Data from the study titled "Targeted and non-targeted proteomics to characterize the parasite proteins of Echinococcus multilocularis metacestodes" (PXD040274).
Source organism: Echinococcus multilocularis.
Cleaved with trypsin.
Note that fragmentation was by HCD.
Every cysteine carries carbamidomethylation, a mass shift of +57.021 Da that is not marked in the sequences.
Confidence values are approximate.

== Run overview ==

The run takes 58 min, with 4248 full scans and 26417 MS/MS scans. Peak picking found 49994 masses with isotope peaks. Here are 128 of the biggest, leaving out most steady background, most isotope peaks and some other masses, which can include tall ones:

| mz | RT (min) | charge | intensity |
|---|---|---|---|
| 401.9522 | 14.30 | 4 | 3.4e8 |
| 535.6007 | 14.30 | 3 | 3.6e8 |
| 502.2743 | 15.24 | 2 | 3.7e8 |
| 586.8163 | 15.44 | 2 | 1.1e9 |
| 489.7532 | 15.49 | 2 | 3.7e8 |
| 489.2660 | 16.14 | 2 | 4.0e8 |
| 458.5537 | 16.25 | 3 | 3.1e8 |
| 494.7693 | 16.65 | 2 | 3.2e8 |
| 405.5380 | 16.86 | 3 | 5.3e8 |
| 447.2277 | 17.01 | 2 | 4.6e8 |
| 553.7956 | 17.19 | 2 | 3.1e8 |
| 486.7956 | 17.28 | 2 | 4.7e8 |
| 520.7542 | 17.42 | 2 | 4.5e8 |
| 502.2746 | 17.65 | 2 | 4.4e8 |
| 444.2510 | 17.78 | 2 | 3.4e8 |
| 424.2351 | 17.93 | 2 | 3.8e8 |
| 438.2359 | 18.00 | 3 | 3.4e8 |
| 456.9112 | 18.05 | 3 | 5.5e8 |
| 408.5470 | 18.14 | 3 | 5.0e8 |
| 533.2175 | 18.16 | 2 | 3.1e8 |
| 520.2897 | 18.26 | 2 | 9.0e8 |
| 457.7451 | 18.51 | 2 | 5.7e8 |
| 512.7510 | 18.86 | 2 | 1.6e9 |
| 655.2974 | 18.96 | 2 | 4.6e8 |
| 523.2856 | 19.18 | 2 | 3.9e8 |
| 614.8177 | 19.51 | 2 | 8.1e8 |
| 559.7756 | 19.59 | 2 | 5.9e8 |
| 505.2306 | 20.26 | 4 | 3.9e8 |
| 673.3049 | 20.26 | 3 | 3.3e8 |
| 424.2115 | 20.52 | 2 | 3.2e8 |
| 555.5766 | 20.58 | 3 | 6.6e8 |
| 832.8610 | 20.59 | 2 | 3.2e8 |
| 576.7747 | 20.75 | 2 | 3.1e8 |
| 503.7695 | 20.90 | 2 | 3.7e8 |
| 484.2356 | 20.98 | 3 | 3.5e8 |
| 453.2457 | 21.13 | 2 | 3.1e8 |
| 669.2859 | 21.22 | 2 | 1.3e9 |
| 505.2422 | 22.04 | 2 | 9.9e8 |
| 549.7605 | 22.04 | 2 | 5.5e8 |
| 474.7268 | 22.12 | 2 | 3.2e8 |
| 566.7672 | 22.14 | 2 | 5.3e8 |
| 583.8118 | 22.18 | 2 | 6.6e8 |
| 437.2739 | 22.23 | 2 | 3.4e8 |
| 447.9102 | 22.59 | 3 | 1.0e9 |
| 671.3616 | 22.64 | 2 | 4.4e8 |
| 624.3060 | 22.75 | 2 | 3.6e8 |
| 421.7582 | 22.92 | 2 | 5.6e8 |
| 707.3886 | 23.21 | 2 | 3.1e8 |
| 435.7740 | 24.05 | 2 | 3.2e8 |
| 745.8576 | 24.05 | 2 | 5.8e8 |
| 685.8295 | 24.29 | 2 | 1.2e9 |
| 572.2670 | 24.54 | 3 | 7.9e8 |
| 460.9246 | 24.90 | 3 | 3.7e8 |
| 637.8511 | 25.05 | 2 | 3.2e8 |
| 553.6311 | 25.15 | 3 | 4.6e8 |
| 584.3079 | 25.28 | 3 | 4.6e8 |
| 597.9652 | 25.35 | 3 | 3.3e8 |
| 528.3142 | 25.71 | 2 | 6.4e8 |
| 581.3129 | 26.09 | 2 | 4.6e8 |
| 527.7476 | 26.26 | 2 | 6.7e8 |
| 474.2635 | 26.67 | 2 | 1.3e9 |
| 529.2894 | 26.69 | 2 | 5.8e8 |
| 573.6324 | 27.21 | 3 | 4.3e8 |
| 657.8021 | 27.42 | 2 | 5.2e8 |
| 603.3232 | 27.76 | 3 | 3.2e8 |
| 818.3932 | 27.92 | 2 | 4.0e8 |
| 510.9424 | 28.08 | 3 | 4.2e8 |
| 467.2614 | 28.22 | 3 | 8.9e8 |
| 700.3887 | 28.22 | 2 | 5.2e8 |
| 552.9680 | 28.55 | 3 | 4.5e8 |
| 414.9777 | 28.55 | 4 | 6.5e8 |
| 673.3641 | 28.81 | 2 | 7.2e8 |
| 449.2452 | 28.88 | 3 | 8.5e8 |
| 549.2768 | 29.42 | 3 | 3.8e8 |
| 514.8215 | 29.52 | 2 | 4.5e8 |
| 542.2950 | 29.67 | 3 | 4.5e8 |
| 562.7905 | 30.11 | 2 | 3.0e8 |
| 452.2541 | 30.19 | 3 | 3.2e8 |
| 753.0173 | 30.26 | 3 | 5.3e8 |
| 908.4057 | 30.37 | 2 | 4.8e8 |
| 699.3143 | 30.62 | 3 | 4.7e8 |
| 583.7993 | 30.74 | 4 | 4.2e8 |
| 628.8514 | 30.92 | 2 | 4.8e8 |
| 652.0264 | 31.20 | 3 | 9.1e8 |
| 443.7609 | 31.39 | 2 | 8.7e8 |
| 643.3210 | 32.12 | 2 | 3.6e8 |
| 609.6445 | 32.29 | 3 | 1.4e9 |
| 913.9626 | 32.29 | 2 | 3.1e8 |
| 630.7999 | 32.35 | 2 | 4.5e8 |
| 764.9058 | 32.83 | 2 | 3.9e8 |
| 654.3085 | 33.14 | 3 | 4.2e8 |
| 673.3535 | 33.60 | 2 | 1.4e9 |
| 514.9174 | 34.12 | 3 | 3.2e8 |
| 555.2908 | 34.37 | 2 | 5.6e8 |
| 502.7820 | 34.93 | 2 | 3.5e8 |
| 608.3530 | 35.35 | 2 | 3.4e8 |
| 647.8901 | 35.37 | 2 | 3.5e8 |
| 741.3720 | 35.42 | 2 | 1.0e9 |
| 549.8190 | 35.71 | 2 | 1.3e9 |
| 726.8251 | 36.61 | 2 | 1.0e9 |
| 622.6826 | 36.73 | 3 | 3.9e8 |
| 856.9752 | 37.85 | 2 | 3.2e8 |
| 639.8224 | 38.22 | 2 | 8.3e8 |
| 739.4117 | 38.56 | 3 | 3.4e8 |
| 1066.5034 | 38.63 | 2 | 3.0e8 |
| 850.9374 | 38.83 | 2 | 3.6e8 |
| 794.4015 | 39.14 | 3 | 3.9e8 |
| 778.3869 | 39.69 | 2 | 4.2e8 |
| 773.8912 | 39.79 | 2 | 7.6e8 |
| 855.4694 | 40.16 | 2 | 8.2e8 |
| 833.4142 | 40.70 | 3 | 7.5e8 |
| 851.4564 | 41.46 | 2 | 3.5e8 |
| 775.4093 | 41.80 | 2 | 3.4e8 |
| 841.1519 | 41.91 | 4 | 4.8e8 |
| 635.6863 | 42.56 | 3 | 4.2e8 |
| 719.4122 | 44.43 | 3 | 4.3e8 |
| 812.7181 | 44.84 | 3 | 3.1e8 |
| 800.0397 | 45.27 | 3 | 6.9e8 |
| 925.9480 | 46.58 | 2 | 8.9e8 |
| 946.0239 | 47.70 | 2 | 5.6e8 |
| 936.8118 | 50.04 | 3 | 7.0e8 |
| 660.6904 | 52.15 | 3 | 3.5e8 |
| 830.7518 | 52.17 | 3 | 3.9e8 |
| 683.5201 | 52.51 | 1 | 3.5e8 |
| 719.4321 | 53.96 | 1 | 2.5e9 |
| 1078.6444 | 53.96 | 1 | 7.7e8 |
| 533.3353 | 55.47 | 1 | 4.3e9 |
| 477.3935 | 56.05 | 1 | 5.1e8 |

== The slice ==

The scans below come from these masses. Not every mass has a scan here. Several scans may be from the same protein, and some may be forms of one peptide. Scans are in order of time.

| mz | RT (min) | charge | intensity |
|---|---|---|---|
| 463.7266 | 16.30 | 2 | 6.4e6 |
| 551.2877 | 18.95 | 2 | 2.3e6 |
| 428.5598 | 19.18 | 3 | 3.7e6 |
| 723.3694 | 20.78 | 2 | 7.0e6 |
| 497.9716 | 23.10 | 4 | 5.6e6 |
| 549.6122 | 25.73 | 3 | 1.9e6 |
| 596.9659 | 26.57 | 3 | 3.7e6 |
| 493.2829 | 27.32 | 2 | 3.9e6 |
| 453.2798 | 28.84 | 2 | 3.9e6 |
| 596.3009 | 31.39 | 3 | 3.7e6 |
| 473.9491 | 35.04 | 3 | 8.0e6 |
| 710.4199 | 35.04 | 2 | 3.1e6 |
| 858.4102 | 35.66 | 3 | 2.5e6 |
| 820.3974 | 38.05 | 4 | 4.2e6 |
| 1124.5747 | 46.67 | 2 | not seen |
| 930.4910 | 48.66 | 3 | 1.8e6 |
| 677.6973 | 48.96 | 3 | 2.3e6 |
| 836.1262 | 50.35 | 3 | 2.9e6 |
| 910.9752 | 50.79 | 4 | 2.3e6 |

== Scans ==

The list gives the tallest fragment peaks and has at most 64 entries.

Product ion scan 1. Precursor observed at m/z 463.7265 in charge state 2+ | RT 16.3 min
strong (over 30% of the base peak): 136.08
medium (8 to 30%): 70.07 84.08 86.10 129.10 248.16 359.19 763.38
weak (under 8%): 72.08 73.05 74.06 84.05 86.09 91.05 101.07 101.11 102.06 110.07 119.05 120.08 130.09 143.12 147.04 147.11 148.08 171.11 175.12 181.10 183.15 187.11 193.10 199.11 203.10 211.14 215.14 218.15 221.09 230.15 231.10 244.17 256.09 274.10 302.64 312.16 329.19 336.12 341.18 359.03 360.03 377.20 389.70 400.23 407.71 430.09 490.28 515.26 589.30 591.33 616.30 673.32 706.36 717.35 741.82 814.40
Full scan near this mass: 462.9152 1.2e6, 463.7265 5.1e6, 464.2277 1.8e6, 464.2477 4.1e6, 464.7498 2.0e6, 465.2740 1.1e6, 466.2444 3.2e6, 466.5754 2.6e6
Best hit: YGDTIETK (firm)
Protein: Cationic amino acid transporter 4 (EmuJ_000996700, A0A068YFZ8)
Labelled peaks: 74.06 -> immonium T, 84.05 -> immonium E-H2O, 84.08 -> immonium K-NH3, 86.10 -> immonium L/I, 101.11 -> immonium K, 102.06 -> immonium E, 129.10 -> y(1)-H2O+, 130.09 -> y(1)-NH3+, 136.08 -> immonium Y, 147.11 -> y(1)+, 193.10 -> a(2)+, 203.10 -> int(ET-CO), 215.14 -> int(TI), 221.09 -> b(2)+, 230.15 -> y(2)-H2O+, 231.10 -> int(ET), 248.16 -> y(2)+, 256.09 -> int(GDT-H2O), 274.10 -> int(GDT), 336.12 -> b(3)+, 359.19 -> y(3)-H2O+, 377.20 -> y(3)+, 490.28 -> y(4)+, 591.33 -> y(5)+, 706.36 -> y(6)+, 763.38 -> y(7)+
Likely interfering peptide: IPTTDAPGR (2+, m/z 464.25): 175.12 -> y(1)+, 211.14 -> b(2)+, 329.19 -> y(3)+, 400.23 -> y(4)+, 515.26 -> y(5)+, 616.30 -> y(6)+, 717.35 -> y(7)+, 814.40 -> y(8)+

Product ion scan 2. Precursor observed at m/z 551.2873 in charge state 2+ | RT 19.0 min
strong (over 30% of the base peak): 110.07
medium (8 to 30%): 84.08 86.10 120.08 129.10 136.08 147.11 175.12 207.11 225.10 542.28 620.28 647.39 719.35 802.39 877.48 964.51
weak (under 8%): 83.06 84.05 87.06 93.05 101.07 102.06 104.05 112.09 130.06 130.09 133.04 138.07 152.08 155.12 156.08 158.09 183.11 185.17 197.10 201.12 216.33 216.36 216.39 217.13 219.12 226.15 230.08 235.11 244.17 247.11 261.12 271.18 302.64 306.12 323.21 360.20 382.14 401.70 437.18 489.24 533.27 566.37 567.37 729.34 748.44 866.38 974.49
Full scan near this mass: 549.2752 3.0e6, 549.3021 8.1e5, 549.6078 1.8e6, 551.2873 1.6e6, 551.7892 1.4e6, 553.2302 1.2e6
Best hit: HSETPYVIR (firm)
Protein: Protein arginine N-methyltransferase (EmuJ_000795200, A0A068YDH0)
Labelled peaks: 84.05 -> immonium E-H2O, 86.10 -> immonium L/I, 102.06 -> immonium E, 110.07 -> immonium H, 112.09 -> immonium R-NH3, 136.08 -> immonium Y, 158.09 -> y(1)-NH3+, 175.12 -> y(1)+, 197.10 -> a(2)+, 225.10 -> b(2)+, 261.12 -> int(PY), 271.18 -> y(2)-NH3+, 437.18 -> b(4)-H2O+, 542.28 -> prec-H2O++, 647.39 -> y(5)+, 748.44 -> y(6)+, 877.48 -> y(7)+, 964.51 -> y(8)+
Likely interfering peptide: AYM(+15.99)VMENAR (2+, m/z 550.75): 235.11 -> b(2)+, 360.20 -> y(3)+, 382.14 -> b(3)+, 489.24 -> y(4)+, 620.28 -> y(5)+, 719.35 -> y(6)+, 866.38 -> y(7)+

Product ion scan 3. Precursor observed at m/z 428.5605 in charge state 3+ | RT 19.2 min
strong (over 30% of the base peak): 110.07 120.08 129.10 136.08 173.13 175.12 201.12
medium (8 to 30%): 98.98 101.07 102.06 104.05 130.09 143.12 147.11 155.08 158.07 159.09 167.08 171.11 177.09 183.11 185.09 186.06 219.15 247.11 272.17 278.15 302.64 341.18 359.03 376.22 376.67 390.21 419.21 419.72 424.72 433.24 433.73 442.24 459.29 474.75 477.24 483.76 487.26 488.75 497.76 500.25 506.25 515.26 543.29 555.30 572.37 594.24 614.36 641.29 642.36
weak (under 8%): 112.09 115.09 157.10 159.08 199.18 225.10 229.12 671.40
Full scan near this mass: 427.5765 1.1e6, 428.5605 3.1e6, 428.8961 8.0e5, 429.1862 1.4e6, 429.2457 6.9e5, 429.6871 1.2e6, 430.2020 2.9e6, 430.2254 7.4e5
Best hit: no confident match

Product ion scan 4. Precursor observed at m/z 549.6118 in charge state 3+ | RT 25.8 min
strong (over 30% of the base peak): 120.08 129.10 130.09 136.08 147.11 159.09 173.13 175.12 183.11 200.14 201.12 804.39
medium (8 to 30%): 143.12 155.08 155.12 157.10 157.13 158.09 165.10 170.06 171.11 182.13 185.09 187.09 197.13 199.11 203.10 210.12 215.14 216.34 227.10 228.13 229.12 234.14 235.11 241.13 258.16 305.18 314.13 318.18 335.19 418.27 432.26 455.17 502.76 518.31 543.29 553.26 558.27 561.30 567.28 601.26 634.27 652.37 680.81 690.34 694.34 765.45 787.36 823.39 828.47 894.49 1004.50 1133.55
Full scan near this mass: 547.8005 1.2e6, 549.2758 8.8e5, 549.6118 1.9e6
Best hit: QVWVESLNEEKER isolated at M+1 (firm)
Protein: Large ribosomal subunit protein uL4m (EmuJ_000520400, A0A068XZT1)
Labelled peaks: 158.09 -> y(1)-NH3+, 159.09 -> immonium W, 175.12 -> y(1)+, 200.14 -> a(2)+, 210.12 -> b(2)-H2O+, 228.13 -> b(2)+, 432.26 -> y(3)+, 502.76 -> y(8)++, 543.29 -> y(4)-H2O+, 558.27 -> y(9)-H2O++, 561.30 -> y(4)+, 567.28 -> y(9)++, 690.34 -> y(5)+, 787.36 -> y(6)-NH3+, 804.39 -> y(6)+, 1004.50 -> y(8)+, 1133.55 -> y(9)+

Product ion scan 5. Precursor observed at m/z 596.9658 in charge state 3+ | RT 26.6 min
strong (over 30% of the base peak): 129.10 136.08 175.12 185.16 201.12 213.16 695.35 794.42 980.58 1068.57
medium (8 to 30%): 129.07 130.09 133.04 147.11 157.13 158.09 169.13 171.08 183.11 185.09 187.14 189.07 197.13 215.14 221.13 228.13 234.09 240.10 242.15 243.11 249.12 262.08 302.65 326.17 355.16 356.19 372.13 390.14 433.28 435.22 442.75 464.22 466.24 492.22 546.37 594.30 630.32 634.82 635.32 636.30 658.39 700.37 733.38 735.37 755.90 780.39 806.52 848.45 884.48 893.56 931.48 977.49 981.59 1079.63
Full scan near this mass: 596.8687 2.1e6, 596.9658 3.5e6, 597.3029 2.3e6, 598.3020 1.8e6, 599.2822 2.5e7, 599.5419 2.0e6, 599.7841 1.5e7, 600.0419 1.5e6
Best hit: CTQIQNLHVTGNTFR (firm)
Protein: Leucine rich repeat containing protein 40 (EmuJ_001137800, A0A068YFQ0)
Labelled peaks: 133.04 -> a(1)+, 158.09 -> y(1)-NH3+, 175.12 -> y(1)+, 234.09 -> a(2)+, 262.08 -> b(2)+, 356.19 -> int(IQN), 372.13 -> b(3)-H2O+, 390.14 -> b(3)+, 466.24 -> y(8)++, 594.30 -> y(5)+, 634.82 -> y(11)-H2O++, 635.32 -> y(11)-NH3++, 695.35 -> y(6)+, 700.37 -> y(12)++, 755.90 -> y(13)-NH3++, 794.42 -> y(7)+, 931.48 -> y(8)+

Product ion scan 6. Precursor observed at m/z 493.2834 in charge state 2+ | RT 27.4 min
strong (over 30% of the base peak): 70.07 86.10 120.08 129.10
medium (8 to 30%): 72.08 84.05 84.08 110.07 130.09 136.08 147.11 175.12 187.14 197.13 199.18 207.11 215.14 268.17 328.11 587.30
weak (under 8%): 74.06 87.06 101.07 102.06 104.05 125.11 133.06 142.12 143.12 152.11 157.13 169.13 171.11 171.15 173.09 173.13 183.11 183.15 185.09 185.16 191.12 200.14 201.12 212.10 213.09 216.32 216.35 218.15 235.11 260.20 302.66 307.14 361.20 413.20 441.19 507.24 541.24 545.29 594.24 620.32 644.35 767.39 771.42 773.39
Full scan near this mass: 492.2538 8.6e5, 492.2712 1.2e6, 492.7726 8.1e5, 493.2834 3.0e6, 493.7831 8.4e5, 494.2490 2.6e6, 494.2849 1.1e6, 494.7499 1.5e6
Best hit: LTALPDDLK (firm)
Protein: Leucine rich repeat containing protein 40 (EmuJ_001137800, A0A068YFQ0)
Labelled peaks: 70.07 -> immonium P, 74.06 -> immonium T, 84.08 -> immonium K-NH3, 86.10 -> immonium L/I, 129.10 -> y(1)-H2O+, 130.09 -> y(1)-NH3+, 147.11 -> y(1)+, 187.14 -> a(2)+, 197.13 -> b(2)-H2O+, 215.14 -> b(2)+, 260.20 -> y(2)+, 268.17 -> b(3)-H2O+, 328.11 -> int(PDD), 587.30 -> y(5)+, 771.42 -> y(7)+

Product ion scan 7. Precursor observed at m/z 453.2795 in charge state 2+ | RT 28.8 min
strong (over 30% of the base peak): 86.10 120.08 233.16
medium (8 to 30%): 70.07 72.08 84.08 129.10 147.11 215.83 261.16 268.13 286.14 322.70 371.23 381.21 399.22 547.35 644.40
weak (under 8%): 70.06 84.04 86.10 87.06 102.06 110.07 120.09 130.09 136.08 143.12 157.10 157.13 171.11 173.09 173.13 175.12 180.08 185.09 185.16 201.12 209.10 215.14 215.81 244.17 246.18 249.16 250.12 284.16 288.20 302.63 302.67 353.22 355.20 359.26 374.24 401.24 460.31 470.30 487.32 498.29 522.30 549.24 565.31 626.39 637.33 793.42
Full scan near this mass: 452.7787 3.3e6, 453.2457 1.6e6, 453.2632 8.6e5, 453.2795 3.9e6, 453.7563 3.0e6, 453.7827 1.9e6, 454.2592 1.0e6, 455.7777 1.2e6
Best hit: FLPSTLVK isolated at M+1 (firm)
Protein: Cationic amino acid transporter 4 (EmuJ_000996700, A0A068YFZ8)
Labelled peaks: 70.07 -> immonium P, 72.08 -> immonium V, 84.08 -> immonium K-NH3, 86.10 -> immonium L/I, 120.08 -> immonium F, 129.10 -> y(1)-H2O+, 130.09 -> y(1)-NH3+, 147.11 -> y(1)+, 157.10 -> int(PS-CO), 185.09 -> int(PS), 215.14 -> int(TL), 233.16 -> a(2)+, 246.18 -> y(2)+, 261.16 -> b(2)+, 268.13 -> int(PST-H2O), 286.14 -> int(PST), 322.70 -> y(6)++, 359.26 -> y(3)+, 399.22 -> int(LPST), 460.31 -> y(4)+, 498.29 -> int(PSTLV), 547.35 -> y(5)+, 626.39 -> y(6)-H2O+, 644.40 -> y(6)+

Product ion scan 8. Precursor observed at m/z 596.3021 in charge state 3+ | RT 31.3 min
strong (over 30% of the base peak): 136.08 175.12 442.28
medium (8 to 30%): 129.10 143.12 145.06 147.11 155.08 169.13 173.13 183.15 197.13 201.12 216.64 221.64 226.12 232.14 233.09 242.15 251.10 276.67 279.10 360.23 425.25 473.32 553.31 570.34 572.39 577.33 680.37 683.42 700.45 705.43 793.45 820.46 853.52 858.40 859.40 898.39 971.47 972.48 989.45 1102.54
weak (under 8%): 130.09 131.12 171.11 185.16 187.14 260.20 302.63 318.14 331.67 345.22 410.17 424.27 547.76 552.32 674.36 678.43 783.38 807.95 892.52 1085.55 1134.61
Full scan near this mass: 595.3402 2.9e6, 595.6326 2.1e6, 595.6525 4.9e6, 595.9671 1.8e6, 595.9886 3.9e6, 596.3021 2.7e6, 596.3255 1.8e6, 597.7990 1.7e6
Best hit: YDFPGASNIDKPGYLK isolated at M+2 (firm)
Protein: Cationic amino acid transporter 4 (EmuJ_000996700, A0A068YFZ8)
Labelled peaks: 129.10 -> y(1)-H2O+, 130.09 -> y(1)-NH3+, 136.08 -> immonium Y, 147.11 -> y(1)+, 226.12 -> int(PGA), 251.10 -> a(2)+, 260.20 -> y(2)+, 279.10 -> b(2)+, 318.14 -> int(PGY), 577.33 -> y(5)+, 680.37 -> y(13)++, 705.43 -> y(6)+, 820.46 -> y(7)+, 1134.61 -> y(10)+

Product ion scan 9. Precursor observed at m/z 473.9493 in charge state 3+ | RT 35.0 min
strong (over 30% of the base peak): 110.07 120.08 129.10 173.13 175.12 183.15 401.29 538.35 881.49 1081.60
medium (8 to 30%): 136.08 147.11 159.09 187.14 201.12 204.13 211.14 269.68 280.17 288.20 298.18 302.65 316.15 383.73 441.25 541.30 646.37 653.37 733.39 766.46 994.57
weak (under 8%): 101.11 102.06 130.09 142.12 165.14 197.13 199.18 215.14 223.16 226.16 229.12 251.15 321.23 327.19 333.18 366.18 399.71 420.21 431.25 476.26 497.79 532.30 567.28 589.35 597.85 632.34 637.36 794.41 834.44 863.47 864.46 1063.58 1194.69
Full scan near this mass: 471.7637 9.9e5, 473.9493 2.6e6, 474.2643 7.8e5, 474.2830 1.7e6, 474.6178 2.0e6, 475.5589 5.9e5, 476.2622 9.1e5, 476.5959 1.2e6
Best hit: KPISIDLDHLLR (firm)
Protein: Cationic amino acid transporter 4 (EmuJ_000996700, A0A068YFZ8)
Labelled peaks: 101.11 -> a(1)+, 110.07 -> immonium H, 173.13 -> int(IS-CO), 175.12 -> y(1)+, 183.15 -> int(PI-CO), 201.12 -> int(IS), 211.14 -> int(PI), 223.16 -> int(HL-CO), 226.16 -> b(2)+, 229.12 -> int(ID), 251.15 -> int(HL), 269.68 -> y(4)++, 280.17 -> int(PIS-H2O), 288.20 -> y(2)+, 298.18 -> int(PIS), 316.15 -> int(SID), 321.23 -> b(3)-H2O+, 327.19 -> y(5)++, 366.18 -> int(LDH), 383.73 -> y(6)++, 401.29 -> y(3)+, 431.25 -> y(11)+++, 441.25 -> y(7)++, 497.79 -> y(8)++, 532.30 -> y(9)-H2O++, 538.35 -> y(4)+, 541.30 -> y(9)++, 597.85 -> y(10)++, 646.37 -> y(11)++, 653.37 -> y(5)+, 766.46 -> y(6)+, 863.47 -> y(7)-H2O+, 864.46 -> y(7)-NH3+, 881.49 -> y(7)+, 994.57 -> y(8)+, 1063.58 -> y(9)-H2O+, 1081.60 -> y(9)+, 1194.69 -> y(10)+

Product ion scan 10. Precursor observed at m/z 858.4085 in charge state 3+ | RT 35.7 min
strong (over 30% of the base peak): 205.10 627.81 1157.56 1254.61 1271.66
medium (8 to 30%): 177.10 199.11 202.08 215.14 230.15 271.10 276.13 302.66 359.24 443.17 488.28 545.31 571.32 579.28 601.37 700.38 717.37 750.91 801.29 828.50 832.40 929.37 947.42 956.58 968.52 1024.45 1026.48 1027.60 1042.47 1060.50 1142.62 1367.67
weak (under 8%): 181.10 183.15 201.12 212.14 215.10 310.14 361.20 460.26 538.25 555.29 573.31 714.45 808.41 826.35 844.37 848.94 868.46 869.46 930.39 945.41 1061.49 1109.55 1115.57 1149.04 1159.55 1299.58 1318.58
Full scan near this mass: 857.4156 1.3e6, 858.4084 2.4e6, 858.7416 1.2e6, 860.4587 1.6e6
Best hit: FGAPTEDENDKLPPLDDQEVWR isolated at M+2 (good); else FGAPTEDEN(+0.98)DKLPPLDDQEVWR isolated at M+1 (speculative)
Protein: Leucine rich repeat containing protein 40 (EmuJ_001137800, A0A068YFQ0)
Labelled peaks, assuming the first: 177.10 -> a(2)+, 181.10 -> int(PT-H2O), 199.11 -> int(PT), 205.10 -> b(2)+, 276.13 -> b(3)+, 361.20 -> y(2)+, 460.26 -> y(3)+, 538.25 -> int(PPLDD), 579.28 -> y(9)++, 627.81 -> y(10)++, 717.37 -> y(5)+, 832.40 -> y(6)+, 930.39 -> y(7)-NH3+, 947.42 -> y(7)+, 1060.50 -> y(8)+, 1157.56 -> y(9)+, 1254.61 -> y(10)+, 1299.58 -> b(12)-H2O+, 1367.67 -> y(11)+

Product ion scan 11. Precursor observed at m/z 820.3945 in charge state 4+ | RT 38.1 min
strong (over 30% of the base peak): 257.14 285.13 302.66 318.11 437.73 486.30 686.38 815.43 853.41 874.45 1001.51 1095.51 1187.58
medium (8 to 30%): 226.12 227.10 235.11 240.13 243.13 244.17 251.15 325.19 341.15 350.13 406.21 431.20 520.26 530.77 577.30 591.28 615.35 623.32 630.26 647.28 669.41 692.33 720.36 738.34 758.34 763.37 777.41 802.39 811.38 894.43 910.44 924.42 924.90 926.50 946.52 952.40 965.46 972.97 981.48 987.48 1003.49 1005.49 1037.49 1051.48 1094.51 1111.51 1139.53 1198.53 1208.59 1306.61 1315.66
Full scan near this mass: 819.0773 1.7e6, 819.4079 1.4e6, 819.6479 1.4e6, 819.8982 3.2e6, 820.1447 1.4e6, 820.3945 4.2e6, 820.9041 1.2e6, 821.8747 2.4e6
Best hit: HFSEEKPISFESAGADDIKWWEAEPITR isolated at M+3 (good)
Protein: Leucine rich repeat containing protein 40 (EmuJ_001137800, A0A068YFQ0)
Labelled peaks: 257.14 -> a(2)+, 285.13 -> b(2)+, 486.30 -> y(4)+, 577.30 -> y(14)+++, 615.35 -> y(5)+, 630.26 -> b(5)+, 686.38 -> y(6)+, 758.34 -> b(6)+, 815.43 -> y(7)+, 924.42 -> b(17)++, 972.97 -> y(17)++, 1001.51 -> y(8)+, 1037.49 -> y(18)++, 1187.58 -> y(9)+, 1315.66 -> y(10)+

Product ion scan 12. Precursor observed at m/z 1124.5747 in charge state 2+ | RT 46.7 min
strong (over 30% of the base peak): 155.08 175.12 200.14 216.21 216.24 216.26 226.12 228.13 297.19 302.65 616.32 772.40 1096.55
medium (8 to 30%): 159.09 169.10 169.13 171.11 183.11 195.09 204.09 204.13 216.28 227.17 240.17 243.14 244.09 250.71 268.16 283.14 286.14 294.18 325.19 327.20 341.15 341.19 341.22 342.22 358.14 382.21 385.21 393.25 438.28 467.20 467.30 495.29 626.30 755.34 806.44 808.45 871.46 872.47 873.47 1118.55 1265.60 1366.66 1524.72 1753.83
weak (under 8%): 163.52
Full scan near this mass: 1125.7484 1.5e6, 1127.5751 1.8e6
Best hit: no reliable match

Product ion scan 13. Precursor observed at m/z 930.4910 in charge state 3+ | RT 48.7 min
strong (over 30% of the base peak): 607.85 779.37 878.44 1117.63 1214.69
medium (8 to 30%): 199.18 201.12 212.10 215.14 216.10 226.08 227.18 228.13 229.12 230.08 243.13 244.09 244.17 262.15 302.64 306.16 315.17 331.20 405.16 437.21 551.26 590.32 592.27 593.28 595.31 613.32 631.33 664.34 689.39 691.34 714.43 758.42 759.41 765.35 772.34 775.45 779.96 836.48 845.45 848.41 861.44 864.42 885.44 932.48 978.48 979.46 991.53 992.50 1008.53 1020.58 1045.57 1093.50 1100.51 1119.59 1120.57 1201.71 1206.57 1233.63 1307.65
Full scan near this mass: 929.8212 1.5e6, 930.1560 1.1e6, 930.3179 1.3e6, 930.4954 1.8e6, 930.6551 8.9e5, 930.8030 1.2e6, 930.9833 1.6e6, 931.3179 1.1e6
Best hit: LDVSDNQLSQVSSSLPPALFSLNLSR isolated at M+2 (good)
Protein: Leucine rich repeat containing protein 40 (EmuJ_001137800, A0A068YFQ0)
Labelled peaks: 201.12 -> a(2)+, 229.12 -> b(2)+, 262.15 -> y(2)+, 315.17 -> int(SQV), 607.85 -> y(11)++, 689.39 -> y(6)+, 772.34 -> b(7)+, 885.44 -> b(8)+, 1020.58 -> y(9)+, 1100.51 -> b(10)+, 1117.63 -> y(10)+, 1214.69 -> y(11)+

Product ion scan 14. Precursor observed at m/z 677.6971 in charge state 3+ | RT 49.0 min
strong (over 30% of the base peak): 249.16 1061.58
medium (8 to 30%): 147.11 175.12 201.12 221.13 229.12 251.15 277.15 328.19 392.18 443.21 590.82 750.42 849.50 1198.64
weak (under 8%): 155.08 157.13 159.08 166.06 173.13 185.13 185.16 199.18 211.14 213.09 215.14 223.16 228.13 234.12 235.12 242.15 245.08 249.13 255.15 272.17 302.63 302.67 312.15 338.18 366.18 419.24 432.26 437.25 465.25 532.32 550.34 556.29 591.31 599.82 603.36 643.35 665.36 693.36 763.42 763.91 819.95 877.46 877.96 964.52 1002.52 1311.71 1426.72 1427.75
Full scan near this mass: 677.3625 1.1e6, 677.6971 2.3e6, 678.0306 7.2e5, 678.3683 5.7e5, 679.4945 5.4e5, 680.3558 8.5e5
Best hit: YLDIVDLHPDVFAIFPR isolated at M+1 (firm)
Protein: Large ribosomal subunit protein uL4m (EmuJ_000520400, A0A068XZT1)
Labelled peaks: 157.13 -> int(AI-CO), 175.12 -> y(1)+, 185.13 -> int(AI), 201.12 -> int(LD-CO), 213.09 -> int(PD), 223.16 -> int(LH-CO), 229.12 -> int(LD), 235.12 -> int(HP), 249.16 -> a(2)+, 251.15 -> int(LH), 255.15 -> y(2)-NH3+, 272.17 -> y(2)+, 277.15 -> b(2)+, 312.15 -> int(PDV), 328.19 -> int(DIV), 366.18 -> int(DLH), 392.18 -> b(3)+, 419.24 -> y(3)+, 443.21 -> int(DIVD), 465.25 -> int(VDLH), 532.32 -> y(4)+, 590.82 -> y(10)-H2O++, 591.31 -> y(10)-NH3++, 599.82 -> y(10)++, 603.36 -> y(5)+, 750.42 -> y(6)+, 763.42 -> y(13)++, 819.95 -> y(14)++, 849.50 -> y(7)+, 877.46 -> y(15)++, 877.96 -> y(15)++ iso1, 964.52 -> y(8)+, 1061.58 -> y(9)+, 1198.64 -> y(10)+, 1311.71 -> y(11)+

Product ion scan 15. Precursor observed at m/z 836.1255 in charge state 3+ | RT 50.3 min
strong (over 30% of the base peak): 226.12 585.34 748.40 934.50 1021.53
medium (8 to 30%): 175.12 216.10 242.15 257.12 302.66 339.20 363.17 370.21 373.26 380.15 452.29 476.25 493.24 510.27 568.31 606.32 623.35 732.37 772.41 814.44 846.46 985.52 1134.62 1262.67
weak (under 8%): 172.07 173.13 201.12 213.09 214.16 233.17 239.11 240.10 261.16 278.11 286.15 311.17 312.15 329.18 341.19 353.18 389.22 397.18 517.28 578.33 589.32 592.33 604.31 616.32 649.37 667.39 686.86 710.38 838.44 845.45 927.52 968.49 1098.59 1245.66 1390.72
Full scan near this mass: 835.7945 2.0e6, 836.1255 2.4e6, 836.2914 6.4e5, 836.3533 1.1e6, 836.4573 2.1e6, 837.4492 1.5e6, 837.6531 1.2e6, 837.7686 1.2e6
Best hit: none found

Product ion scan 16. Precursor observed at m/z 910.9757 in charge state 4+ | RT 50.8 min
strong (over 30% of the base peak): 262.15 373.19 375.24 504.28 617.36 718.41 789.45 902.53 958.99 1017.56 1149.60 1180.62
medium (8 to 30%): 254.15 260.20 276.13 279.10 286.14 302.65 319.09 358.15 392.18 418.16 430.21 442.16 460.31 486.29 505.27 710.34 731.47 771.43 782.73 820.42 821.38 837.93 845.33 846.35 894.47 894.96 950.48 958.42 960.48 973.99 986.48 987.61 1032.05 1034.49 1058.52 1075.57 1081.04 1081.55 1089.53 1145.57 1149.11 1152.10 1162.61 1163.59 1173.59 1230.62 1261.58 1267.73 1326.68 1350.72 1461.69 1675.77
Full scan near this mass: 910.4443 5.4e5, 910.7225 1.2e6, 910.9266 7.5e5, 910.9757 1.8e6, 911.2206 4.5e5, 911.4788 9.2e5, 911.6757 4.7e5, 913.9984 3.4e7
Best hit: LKDVSLGDNRIDSFNLEPFQGLYDLATLELSR isolated at M+2 (good)
Protein: Leucine rich repeat containing protein 40 (EmuJ_001137800, A0A068YFQ0)
Labelled peaks: 262.15 -> y(2)+, 276.13 -> int(FQ), 279.10 -> int(YD), 286.14 -> int(LGD), 373.19 -> int(PFQ), 375.24 -> y(3)+, 392.18 -> int(LYD), 430.21 -> int(PFQG), 504.28 -> y(4)+, 617.36 -> y(5)+, 718.41 -> y(6)+, 771.43 -> y(7)-H2O+, 782.73 -> b(21)+++, 789.45 -> y(7)+, 820.42 -> b(22)+++, 837.93 -> b(15)++, 894.47 -> b(16)++, 902.53 -> y(8)+, 950.48 -> b(17)-NH3++, 958.99 -> b(17)++, 1017.56 -> y(9)+, 1081.04 -> b(19)++, 1081.55 -> b(19)++ iso1, 1162.61 -> y(10)-H2O+, 1163.59 -> y(10)-NH3+, 1173.59 -> b(21)++, 1180.62 -> y(10)+, 1326.68 -> b(12)+, 1350.72 -> y(12)+

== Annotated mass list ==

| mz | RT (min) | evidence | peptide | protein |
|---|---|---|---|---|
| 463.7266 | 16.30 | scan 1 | YGDTIETK | Cationic amino acid transporter 4 (A0A068YFZ8) |
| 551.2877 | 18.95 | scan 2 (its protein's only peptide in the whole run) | HSETPYVIR | Protein arginine N-methyltransferase (A0A068YDH0) (rests on one peptide) |
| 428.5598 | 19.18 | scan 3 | unknown | - |
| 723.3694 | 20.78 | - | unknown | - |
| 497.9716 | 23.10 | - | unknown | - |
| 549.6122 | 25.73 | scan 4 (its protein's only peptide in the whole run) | QVWVESLNEEKER isolated at M+1 | Large ribosomal subunit protein uL4m (A0A068XZT1) (rests on one peptide) |
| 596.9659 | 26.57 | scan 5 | CTQIQNLHVTGNTFR | Leucine rich repeat containing protein 40 (A0A068YFQ0) |
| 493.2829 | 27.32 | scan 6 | LTALPDDLK | Leucine rich repeat containing protein 40 (A0A068YFQ0) |
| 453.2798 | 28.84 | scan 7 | FLPSTLVK isolated at M+1 | Cationic amino acid transporter 4 (A0A068YFZ8) |
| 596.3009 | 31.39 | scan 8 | YDFPGASNIDKPGYLK isolated at M+2 | Cationic amino acid transporter 4 (A0A068YFZ8) |
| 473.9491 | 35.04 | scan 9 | KPISIDLDHLLR | Cationic amino acid transporter 4 (A0A068YFZ8) |
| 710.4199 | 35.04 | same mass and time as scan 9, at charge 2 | KPISIDLDHLLR | Cationic amino acid transporter 4 (A0A068YFZ8) |
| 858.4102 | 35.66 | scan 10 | FGAPTEDENDKLPPLDDQEVWR isolated at M+2 | Leucine rich repeat containing protein 40 (A0A068YFQ0) |
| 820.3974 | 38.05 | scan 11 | HFSEEKPISFESAGADDIKWWEAEPITR isolated at M+3 | Leucine rich repeat containing protein 40 (A0A068YFQ0) |
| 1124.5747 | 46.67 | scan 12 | unknown | - |
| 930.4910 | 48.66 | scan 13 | LDVSDNQLSQVSSSLPPALFSLNLSR isolated at M+2 | Leucine rich repeat containing protein 40 (A0A068YFQ0) |
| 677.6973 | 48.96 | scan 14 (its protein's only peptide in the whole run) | YLDIVDLHPDVFAIFPR isolated at M+1 | Large ribosomal subunit protein uL4m (A0A068XZT1) (rests on one peptide) |
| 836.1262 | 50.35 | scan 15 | unknown | - |
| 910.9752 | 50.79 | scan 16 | LKDVSLGDNRIDSFNLEPFQGLYDLATLELSR isolated at M+2 | Leucine rich repeat containing protein 40 (A0A068YFQ0) |

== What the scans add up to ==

- Scans 1, 7, 8 and 9: 4 peptides of Cationic amino acid transporter 4 (EmuJ_000996700, A0A068YFZ8). These scans cover residues 39-50, 502-509, 517-532 and 538-545 of its 688 residues.
- Scans 4 and 14: 2 peptides of Large ribosomal subunit protein uL4m (EmuJ_000520400, A0A068XZT1). These scans cover residues 84-113 of its 479 residues.
- Scans 5, 6, 10, 11, 13 and 16: 6 peptides of Leucine rich repeat containing protein 40 (EmuJ_001137800, A0A068YFQ0). These scans cover residues 52-79, 157-165, 173-198, 261-292, 421-442 and 601-615 of its 639 residues.